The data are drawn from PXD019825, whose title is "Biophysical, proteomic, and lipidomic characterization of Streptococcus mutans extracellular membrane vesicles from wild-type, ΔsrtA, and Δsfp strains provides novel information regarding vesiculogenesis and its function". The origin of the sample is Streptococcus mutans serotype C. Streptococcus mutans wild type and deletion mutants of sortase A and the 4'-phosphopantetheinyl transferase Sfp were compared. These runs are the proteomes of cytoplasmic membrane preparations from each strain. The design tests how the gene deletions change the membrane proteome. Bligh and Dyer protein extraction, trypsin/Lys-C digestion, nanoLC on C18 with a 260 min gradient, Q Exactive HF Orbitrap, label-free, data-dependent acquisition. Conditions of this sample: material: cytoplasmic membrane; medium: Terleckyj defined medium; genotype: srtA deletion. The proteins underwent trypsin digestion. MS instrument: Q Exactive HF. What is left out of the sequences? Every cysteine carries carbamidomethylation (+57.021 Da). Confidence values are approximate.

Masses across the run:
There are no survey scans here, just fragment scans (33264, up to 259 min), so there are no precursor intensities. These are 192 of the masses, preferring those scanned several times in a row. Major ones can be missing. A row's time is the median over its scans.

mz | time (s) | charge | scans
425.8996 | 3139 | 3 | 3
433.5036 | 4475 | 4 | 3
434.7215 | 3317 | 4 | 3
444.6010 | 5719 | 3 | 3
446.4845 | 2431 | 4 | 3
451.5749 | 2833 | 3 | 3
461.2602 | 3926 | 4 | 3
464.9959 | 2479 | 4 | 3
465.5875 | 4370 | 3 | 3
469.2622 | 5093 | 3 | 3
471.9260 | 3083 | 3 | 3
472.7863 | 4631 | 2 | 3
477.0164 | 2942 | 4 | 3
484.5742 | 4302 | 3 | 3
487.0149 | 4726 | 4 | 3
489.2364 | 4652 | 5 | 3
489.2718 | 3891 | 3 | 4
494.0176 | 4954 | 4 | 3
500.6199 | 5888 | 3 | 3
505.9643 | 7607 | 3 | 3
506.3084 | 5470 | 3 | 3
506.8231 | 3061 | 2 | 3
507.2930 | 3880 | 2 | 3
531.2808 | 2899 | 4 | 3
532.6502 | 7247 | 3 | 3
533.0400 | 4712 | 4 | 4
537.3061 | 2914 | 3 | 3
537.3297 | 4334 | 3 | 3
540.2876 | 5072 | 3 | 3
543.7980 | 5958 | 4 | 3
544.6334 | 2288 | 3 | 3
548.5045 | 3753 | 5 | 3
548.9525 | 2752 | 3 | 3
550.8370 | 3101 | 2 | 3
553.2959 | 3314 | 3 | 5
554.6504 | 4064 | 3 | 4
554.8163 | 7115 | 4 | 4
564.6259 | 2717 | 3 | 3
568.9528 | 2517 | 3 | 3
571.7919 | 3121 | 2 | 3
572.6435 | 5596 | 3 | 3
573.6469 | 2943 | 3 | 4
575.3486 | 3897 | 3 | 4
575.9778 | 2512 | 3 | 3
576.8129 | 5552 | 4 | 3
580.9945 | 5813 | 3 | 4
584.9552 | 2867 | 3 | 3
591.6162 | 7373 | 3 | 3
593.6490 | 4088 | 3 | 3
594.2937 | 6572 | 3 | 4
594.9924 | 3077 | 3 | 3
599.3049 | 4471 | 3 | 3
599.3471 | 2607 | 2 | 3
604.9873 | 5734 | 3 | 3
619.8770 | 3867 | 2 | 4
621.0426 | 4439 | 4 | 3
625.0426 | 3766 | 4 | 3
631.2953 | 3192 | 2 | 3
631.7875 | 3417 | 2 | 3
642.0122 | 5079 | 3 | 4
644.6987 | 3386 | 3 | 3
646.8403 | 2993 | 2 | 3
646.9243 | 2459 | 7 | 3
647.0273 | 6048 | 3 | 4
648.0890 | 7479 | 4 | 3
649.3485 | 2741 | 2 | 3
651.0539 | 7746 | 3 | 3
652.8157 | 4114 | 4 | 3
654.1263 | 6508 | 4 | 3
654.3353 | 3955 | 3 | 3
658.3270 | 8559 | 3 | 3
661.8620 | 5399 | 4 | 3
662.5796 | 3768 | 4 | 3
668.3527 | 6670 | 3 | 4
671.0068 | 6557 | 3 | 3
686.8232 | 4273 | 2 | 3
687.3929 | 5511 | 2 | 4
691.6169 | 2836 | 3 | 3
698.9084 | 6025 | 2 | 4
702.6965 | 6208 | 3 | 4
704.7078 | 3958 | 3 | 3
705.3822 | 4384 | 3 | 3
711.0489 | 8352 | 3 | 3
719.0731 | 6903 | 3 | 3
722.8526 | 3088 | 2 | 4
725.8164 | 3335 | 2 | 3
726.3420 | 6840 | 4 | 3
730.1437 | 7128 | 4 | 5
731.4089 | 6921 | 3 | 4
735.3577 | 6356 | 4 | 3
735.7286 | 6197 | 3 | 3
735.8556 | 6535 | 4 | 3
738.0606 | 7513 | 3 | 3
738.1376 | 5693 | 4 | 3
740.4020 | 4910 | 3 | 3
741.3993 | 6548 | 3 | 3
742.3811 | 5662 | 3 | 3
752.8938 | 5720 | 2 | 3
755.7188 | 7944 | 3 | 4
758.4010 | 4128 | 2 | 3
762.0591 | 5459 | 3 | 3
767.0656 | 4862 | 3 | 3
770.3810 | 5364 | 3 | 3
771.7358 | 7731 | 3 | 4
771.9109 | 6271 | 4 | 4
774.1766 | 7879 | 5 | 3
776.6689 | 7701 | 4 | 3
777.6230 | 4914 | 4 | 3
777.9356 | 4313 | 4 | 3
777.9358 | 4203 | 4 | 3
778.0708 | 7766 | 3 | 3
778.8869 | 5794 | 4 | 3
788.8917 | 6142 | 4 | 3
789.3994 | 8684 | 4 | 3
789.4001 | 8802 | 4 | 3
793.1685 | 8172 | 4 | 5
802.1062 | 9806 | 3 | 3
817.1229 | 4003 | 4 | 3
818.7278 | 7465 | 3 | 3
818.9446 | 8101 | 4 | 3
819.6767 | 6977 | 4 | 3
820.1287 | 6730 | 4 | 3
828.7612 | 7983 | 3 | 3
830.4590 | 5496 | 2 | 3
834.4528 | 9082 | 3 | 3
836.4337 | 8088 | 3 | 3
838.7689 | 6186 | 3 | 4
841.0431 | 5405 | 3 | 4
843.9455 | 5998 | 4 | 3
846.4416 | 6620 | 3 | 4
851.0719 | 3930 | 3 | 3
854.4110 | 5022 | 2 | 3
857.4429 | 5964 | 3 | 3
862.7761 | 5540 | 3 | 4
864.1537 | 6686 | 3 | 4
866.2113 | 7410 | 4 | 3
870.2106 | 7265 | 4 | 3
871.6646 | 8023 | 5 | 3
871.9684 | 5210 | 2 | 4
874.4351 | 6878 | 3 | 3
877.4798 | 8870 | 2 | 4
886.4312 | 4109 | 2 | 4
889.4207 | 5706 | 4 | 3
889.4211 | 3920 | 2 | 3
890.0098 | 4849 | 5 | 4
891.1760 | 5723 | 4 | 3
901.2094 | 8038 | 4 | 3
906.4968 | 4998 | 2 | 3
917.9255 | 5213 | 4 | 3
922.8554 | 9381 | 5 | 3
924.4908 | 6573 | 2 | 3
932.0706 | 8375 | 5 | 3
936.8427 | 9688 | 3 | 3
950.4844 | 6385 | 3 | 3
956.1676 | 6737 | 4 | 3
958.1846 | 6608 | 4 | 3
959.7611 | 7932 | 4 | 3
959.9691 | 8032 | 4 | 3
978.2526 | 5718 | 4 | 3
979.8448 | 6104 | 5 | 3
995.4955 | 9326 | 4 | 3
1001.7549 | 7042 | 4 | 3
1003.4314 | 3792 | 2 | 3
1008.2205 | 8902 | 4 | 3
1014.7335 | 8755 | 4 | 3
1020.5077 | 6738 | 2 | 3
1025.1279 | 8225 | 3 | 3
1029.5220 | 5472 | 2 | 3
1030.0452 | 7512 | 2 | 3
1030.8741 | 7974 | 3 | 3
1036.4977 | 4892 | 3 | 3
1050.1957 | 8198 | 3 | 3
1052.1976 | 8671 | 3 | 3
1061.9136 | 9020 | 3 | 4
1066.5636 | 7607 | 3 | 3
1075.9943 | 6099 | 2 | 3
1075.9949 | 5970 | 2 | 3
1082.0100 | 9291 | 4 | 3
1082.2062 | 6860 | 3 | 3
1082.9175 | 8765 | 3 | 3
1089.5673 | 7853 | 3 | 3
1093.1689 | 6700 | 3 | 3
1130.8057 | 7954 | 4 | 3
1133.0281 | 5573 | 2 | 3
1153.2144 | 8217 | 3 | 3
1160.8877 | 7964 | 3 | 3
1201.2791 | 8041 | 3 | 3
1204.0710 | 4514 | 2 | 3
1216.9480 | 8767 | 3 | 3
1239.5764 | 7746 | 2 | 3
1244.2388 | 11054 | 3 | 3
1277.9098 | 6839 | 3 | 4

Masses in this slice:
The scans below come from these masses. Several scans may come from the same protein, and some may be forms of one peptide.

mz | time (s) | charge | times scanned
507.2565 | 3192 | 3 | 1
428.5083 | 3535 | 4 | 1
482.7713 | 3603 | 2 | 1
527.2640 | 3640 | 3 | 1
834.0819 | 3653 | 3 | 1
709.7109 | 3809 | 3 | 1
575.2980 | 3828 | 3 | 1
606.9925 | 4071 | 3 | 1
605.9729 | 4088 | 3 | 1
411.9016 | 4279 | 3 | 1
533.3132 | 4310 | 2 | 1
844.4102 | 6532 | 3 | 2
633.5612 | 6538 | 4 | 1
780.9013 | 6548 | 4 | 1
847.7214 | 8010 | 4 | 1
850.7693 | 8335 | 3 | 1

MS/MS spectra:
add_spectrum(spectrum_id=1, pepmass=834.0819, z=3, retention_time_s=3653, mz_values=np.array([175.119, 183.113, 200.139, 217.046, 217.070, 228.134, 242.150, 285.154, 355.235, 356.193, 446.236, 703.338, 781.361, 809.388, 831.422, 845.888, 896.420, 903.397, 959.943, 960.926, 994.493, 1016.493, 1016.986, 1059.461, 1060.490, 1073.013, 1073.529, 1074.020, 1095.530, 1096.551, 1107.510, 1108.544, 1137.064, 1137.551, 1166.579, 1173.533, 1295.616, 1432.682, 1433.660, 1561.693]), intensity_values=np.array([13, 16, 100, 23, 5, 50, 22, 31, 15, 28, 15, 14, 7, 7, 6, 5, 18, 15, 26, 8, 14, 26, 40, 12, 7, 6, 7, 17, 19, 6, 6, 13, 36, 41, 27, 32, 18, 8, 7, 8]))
ID: NIGAIIIDEEHEATYKQESSPR
Estimated confidence: 99%
Not ruled out: none
Peak annotations:
175.119,y1
200.139,a2
228.134,b2
242.150,int. IGA
285.154,b3
355.235,int. IGAI
356.193,b4
446.236,y4
703.338,y6
781.361,y13++
831.422,y7
845.888,y14++
903.397,y15++
959.943,y16++
994.493,y8
1016.493,y17++
1016.986,y17++ iso1
1073.013,y18++
1095.530,y9
1108.544,y19++
1137.064,y20++
1166.579,y10
1295.616,y11
1432.682,y12

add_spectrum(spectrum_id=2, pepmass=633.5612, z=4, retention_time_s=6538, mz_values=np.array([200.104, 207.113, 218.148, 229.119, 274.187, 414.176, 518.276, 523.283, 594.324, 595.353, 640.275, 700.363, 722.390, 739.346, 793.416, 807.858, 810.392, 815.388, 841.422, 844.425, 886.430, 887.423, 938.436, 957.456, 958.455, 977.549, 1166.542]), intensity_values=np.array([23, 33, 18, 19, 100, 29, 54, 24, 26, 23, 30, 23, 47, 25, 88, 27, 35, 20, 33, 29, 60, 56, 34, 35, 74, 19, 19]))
ID: EHFPEVQAVEMEGAAIAQAAYAAK
Estimated confidence: 90%
Not ruled out: none
Peak annotations:
200.104,int. GAA
218.148,y2
414.176,b3
523.283,y5
594.324,y6
640.275,b5
722.390,y7
739.346,b6
793.416,y8
938.436,b8
977.549,y10
1166.542,b10

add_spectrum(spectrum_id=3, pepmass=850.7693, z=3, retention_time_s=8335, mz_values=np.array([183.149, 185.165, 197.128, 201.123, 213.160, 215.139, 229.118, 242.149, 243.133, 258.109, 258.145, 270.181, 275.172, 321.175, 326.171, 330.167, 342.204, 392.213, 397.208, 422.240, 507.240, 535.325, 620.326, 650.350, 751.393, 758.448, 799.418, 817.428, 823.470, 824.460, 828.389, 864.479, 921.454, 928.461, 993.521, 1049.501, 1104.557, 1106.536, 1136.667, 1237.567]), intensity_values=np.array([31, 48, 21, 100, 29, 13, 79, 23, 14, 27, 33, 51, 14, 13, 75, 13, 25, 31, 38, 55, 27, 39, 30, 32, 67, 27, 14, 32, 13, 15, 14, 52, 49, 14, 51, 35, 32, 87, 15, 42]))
ID: VIGLMTMAPIDASEQELTDIFQK
Estimated confidence: 90%
Not ruled out: none
Peak annotations:
185.165,a2
213.160,b2
258.145,y2-NH3
270.181,b3
275.172,y2
326.171,int. PID
330.167,int. LTD
397.208,int. APID
422.240,y3
535.325,y4
650.350,y5
751.393,y6
799.418,b8-H2O
817.428,b8
864.479,y7
993.521,y8
1104.557,y9-NH3

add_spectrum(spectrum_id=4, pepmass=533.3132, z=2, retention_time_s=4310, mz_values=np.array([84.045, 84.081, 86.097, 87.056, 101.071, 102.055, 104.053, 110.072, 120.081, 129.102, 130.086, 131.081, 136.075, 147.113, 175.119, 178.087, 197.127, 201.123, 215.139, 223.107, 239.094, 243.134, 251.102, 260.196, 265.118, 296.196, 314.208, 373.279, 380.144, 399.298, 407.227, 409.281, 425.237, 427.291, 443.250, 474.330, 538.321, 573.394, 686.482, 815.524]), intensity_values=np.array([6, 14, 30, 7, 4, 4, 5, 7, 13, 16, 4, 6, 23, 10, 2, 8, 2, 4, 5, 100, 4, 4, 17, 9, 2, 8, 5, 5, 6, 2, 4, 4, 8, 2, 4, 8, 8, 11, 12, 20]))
ID: SYEIVTLIK
Estimated confidence: 99%
Not ruled out: none
Peak annotations:
84.045,immonium E-H2O
84.081,immonium K-NH3
86.097,immonium L/I
102.055,immonium E
129.102,y1-H2O
130.086,y1-NH3
136.075,immonium Y
147.113,y1
197.127,int. TL-H2O
201.123,int. VT
215.139,int. TL
223.107,a2
243.134,int. EI
251.102,b2
260.196,y2
296.196,int. IVT-H2O
314.208,int. IVT
373.279,y3
380.144,b3
427.291,int. IVTL
443.250,int. EIVT
474.330,y4
573.394,y5
686.482,y6
815.524,y7

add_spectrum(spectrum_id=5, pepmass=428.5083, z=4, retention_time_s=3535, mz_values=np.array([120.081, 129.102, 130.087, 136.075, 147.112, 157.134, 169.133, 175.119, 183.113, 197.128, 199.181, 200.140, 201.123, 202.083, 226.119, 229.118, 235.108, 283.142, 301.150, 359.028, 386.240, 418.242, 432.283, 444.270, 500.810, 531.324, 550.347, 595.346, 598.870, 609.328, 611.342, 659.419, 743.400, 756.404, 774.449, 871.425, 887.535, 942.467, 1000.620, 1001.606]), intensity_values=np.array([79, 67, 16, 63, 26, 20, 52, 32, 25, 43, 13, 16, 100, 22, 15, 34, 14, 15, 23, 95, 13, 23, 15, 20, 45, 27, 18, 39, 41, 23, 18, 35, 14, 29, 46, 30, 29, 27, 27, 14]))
ID: VSNLTPVLLDKIKDR
Estimated confidence: 99%
Not ruled out: none
Peak annotations:
175.119,y1
283.142,b3-H2O
301.150,b3
418.242,y3
444.270,y7++
500.810,y8++
531.324,y4
550.347,y9++
598.870,y10++
659.419,y5
774.449,y6
887.535,y7
1000.620,y8

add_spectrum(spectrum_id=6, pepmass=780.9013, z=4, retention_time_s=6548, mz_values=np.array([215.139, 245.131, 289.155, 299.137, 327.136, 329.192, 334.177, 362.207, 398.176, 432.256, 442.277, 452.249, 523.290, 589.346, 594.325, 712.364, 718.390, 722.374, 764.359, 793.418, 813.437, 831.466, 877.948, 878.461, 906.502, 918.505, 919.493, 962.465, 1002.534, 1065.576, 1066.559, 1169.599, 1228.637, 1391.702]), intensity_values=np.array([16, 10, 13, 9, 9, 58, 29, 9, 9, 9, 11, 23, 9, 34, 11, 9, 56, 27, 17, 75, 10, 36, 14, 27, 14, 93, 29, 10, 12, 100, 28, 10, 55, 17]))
ID: TIFVKEHFPEVQAVEMEGAAIAQAAYAAK isolated at M+1
Estimated confidence: 90%
Not ruled out: none
Peak annotations:
215.139,b2
289.155,y6-NH3++
362.207,b3
452.249,y4
523.290,y5
594.325,y6
722.374,y7
793.418,y8
813.437,b14++
877.948,b15++
906.502,y9
1002.534,b8
1228.637,b10

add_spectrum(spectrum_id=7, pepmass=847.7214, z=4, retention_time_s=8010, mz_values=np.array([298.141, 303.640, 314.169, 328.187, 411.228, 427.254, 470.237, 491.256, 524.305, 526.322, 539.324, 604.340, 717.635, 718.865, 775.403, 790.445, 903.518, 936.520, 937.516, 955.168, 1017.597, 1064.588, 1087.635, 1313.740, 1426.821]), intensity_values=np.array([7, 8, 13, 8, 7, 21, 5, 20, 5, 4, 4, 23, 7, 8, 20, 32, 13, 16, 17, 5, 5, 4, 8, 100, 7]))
ID: VIVDVPLMQTDKPFSYKIPEALLSVITAGSR
Estimated confidence: 90%
Not ruled out: none
Peak annotations:
298.141,int. PEA
314.169,int. VDV
328.187,int. IVD
427.254,b4
491.256,y5
524.305,int. PEALL
526.322,b5
604.340,y6
790.445,y8
903.518,y9
1087.635,y11
1313.740,y13
1426.821,y14

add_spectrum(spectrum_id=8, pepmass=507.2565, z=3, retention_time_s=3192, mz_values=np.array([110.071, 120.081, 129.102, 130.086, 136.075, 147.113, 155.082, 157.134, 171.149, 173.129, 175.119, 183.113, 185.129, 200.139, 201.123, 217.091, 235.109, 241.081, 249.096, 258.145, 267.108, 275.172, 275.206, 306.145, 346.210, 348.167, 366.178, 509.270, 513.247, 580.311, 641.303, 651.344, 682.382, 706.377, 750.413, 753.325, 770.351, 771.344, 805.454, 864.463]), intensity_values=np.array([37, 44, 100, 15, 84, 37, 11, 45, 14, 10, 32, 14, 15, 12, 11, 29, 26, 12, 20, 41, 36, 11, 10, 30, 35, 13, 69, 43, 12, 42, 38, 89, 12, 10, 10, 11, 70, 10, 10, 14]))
ID: EHVFQEVAAYAQK
Estimated confidence: 99%
Not ruled out: none
Peak annotations:
110.071,immonium H
120.081,immonium F
129.102,y1-H2O
130.086,y1-NH3
136.075,immonium Y
147.113,y1
235.109,int. AY
249.096,b2-H2O
258.145,y2-NH3
267.108,b2
275.172,y2
306.145,int. AAY
346.210,y3
348.167,b3-H2O
366.178,b3
509.270,y4
513.247,b4
580.311,y5
641.303,b5
651.344,y6
750.413,y7
753.325,b6-NH3
770.351,b6

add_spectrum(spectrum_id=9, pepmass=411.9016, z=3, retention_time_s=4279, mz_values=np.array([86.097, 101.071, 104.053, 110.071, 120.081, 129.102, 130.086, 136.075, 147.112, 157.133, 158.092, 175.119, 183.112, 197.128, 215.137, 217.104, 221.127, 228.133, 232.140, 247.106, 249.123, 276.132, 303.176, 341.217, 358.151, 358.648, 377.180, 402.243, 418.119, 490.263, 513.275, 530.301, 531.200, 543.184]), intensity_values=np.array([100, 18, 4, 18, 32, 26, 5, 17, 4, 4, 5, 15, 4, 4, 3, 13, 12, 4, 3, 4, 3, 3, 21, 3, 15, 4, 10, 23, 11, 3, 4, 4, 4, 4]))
ID: TFQLLTQVAGR
Estimated confidence: 99%
Not ruled out: none
Peak annotations:
86.097,immonium L/I
101.071,immonium Q
120.081,immonium F
158.092,y1-NH3
175.119,y1
197.128,int. LT-H2O
215.137,int. LT
221.127,a2
228.133,int. QV
232.140,y2
249.123,b2
276.132,int. FQ
303.176,y3
377.180,b3
402.243,y4
490.263,b4
513.275,y5-NH3
530.301,y5

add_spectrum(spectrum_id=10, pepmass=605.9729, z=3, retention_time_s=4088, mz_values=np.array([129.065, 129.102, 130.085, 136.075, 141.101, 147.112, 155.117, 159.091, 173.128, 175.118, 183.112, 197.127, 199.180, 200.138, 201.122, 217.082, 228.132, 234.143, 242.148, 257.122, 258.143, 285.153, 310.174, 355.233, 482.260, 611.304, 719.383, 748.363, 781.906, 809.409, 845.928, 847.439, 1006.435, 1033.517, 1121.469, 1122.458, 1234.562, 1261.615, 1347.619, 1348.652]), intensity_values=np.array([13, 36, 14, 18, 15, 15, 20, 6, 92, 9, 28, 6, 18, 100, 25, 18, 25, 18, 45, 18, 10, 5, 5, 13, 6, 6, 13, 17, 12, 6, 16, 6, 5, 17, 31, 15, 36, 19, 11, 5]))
Against scan 1, this peptide measures about 684.33 Da lighter. Recurring here: that scan's b2 and b3. Moved by the same mass: that scan's y8 to 310.174 (y2 here), y10 to 482.260 (y4 here), y11 to 611.304 (y5 here), y12 to 748.363 (y6 here).
ID: NIGAIIIDEEHEATYK
Estimated confidence: 99%
Not ruled out: none
Peak annotations:
129.102,y1-H2O
130.085,y1-NH3
136.075,immonium Y
147.112,y1
200.138,a2
228.132,b2
242.148,int. IGA
285.153,b3
310.174,y2
355.233,int. IGAI
482.260,y4
611.304,y5
748.363,y6
1006.435,y8
1121.469,y9
1234.562,y10
1347.619,y11

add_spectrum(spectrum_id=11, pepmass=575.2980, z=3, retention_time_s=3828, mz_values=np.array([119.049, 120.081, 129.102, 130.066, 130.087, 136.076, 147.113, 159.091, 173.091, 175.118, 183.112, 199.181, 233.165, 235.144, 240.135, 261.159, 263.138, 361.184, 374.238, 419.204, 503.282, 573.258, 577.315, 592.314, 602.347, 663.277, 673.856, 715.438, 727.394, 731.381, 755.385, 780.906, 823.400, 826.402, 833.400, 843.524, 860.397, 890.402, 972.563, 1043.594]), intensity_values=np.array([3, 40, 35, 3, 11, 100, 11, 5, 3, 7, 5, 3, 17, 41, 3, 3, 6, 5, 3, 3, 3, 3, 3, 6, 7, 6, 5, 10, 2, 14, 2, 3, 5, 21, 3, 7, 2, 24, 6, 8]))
ID: YVDSDTAEKLVEAGVK
Estimated confidence: 99%
Not ruled out: none
Peak annotations:
129.102,y1-H2O
130.087,y1-NH3
136.076,immonium Y
147.113,y1
173.091,int. TA
235.144,a2
263.138,b2
374.238,y4
503.282,y5
602.347,y6
673.856,y13++
715.438,y7
731.381,y14++
780.906,y15++
843.524,y8
972.563,y9
1043.594,y10

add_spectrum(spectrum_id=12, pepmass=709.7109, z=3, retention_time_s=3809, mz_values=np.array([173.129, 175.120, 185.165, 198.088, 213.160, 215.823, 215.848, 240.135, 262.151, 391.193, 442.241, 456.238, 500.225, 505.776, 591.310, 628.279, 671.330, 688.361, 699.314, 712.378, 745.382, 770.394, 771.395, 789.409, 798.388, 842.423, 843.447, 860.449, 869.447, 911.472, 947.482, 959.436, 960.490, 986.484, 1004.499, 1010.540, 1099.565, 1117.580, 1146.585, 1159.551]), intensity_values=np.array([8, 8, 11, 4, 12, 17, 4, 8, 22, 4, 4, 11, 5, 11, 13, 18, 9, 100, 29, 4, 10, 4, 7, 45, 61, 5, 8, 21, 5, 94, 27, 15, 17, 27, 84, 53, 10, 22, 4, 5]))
ID: AQYHQAVLVLGSATPSIESR
Estimated confidence: 99%
Not ruled out: none
Peak annotations:
175.120,y1
185.165,int. VL-CO
213.160,int. VL
262.151,y2
391.193,y3
456.238,b8++
500.225,b4
505.776,b9++
591.310,y5
628.279,b5
671.330,y6-NH3
688.361,y6
699.314,b6
770.394,a7
771.395,y7-H2O
789.409,y7
798.388,b7
860.449,y8
911.472,b8
947.482,y9
986.484,y10-H2O
1004.499,y10
1010.540,b9
1099.565,y11-H2O
1117.580,y11

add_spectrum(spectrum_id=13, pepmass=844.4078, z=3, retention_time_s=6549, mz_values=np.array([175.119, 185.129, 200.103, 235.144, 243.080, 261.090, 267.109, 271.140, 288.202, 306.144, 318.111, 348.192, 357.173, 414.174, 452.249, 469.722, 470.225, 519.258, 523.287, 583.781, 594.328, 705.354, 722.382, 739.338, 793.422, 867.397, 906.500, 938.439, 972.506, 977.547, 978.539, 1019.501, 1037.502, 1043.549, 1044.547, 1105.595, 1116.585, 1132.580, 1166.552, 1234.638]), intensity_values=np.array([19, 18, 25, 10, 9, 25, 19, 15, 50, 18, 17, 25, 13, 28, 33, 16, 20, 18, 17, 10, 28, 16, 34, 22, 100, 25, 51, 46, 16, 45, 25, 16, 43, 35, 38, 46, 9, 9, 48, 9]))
Same neutral mass as scan 2, at another charge and at about the same time. Shared peaks include scan 2's b6, b8, b10, y5, y6, y7, y8 and y10.
ID: EHFPEVQAVEMEGAAIAQAAYAAK
Estimated confidence: 90%
Not ruled out: none
Peak annotations:
185.129,int. AI
200.103,int. QA
243.080,int. EM-H2O
261.090,int. EM
267.109,b2
271.140,int. AQA
306.144,int. AAY
318.111,int. MEG
414.174,b3
452.249,y4
469.722,b8++
519.258,b9++
523.287,y5
583.781,b10++
594.328,y6
705.354,y7-NH3
722.382,y7
739.338,b6
793.422,y8
867.397,b7
906.500,y9
938.439,b8
977.547,y10
1019.501,b9-H2O
1037.502,b9
1105.595,y12
1166.552,b10
1234.638,y13

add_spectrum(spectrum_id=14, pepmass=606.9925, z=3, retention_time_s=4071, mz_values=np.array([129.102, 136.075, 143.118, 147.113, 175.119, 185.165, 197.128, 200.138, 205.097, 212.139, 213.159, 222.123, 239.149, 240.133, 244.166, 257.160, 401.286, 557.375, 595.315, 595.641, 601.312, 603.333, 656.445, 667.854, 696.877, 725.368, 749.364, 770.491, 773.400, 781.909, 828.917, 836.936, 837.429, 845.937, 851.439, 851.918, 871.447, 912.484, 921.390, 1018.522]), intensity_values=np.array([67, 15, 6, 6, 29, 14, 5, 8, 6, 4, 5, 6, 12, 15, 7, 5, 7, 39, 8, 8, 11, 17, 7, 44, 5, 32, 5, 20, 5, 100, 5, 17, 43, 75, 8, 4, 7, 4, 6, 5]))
ID: KQINFSQLNQEIQTK
Estimated confidence: 90%
Not ruled out: none
Peak annotations:
129.102,y1-H2O
147.113,y1
239.149,b2-H2O
240.133,b2-NH3
257.160,b2
601.312,b10++
725.368,y12++
773.400,y13-NH3++
781.909,y13++
836.936,b14++
837.429,y14-NH3++
845.937,y14++

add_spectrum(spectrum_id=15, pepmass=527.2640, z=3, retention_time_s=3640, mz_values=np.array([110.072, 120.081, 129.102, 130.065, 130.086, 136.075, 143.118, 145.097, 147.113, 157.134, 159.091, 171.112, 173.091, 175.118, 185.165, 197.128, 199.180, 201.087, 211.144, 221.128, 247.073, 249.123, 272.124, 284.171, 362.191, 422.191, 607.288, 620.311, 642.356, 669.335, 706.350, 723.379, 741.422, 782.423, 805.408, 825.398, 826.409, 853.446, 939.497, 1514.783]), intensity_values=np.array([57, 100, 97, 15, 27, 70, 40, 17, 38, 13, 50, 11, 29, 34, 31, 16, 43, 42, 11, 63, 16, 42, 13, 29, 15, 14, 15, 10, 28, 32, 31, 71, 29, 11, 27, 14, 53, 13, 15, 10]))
ID: MDSPLAELPDQVHK
Estimated confidence: 90%
Not ruled out: none
Peak annotations:
110.072,immonium H
129.102,y1-H2O
130.086,y1-NH3
147.113,y1
247.073,b2
284.171,y2
362.191,y6++
706.350,y6-NH3
723.379,y6

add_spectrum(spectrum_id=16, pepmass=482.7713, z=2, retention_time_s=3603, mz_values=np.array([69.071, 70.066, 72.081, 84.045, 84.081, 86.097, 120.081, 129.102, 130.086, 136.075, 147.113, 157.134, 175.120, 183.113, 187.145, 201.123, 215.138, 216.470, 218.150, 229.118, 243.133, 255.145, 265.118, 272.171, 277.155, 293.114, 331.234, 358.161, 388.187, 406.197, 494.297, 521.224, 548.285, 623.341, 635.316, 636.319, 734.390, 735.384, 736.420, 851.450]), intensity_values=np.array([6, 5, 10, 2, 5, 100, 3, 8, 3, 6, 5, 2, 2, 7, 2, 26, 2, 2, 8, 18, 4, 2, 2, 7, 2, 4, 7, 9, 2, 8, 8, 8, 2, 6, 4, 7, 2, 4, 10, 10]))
ID: IDIEYLAK
Estimated confidence: 99%
Not ruled out: none
Peak annotations:
84.045,immonium E-H2O
84.081,immonium K-NH3
86.097,immonium L/I
129.102,y1-H2O
130.086,y1-NH3
136.075,immonium Y
147.113,y1
201.123,a2
215.138,int. IE-CO
218.150,y2
229.118,b2
243.133,int. IE
265.118,int. EY-CO
277.155,int. YL
293.114,int. EY
331.234,y3
358.161,int. DIE
388.187,int. IEY-H2O
406.197,int. IEY
494.297,y4
521.224,int. DIEY
623.341,y5
736.420,y6
851.450,y7

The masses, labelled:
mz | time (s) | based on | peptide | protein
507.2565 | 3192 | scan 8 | EHVFQEVAAYAQK | ylmE
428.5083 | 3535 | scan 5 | VSNLTPVLLDKIKDR | priA
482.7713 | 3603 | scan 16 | IDIEYLAK | priA
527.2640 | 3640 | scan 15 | MDSPLAELPDQVHK | LHH domain-containing protein (Q8DV32)
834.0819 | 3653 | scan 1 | NIGAIIIDEEHEATYKQESSPR | priA
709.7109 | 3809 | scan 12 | AQYHQAVLVLGSATPSIESR | priA
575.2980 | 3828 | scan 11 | YVDSDTAEKLVEAGVK | ylmE
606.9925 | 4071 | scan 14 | KQINFSQLNQEIQTK | priA
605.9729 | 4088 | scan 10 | NIGAIIIDEEHEATYK | priA
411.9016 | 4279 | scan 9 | TFQLLTQVAGR | priA
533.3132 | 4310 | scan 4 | SYEIVTLIK | priA
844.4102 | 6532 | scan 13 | EHFPEVQAVEMEGAAIAQAAYAAK | adenosylhomocysteine nucleosidase (A0AAX1K3F0)
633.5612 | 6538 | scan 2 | EHFPEVQAVEMEGAAIAQAAYAAK | adenosylhomocysteine nucleosidase (A0AAX1K3F0)
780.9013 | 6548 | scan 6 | TIFVKEHFPEVQAVEMEGAAIAQAAYAAK isolated at M+1 | adenosylhomocysteine nucleosidase (A0AAX1K3F0)
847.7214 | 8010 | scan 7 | VIVDVPLMQTDKPFSYKIPEALLSVITAGSR | priA
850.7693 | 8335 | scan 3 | VIGLMTMAPIDASEQELTDIFQK | ylmE

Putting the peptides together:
- Scans 1, 4, 5, 7, 9, 10, 12, 14 and 16: 9 peptides of Replication restart protein PriA (priA, Q8CWY3). These scans cover residues 7-37, 135-149, 159-166, 373-394, 405-424, 464-478, 638-648 and 717-725 of its 794 residues.
- Scans 2, 6 and 13: 2 peptides of adenosylhomocysteine nucleosidase (IGS65_000600, A0AAX1K3F0). These scans cover residues 158-186 of its 230 residues.
- Scans 3, 8 and 11: 3 peptides of Pyridoxal phosphate homeostasis protein (ylmE, Q8DVD8). These scans cover residues 8-20, 36-51 and 153-175 of its 223 residues.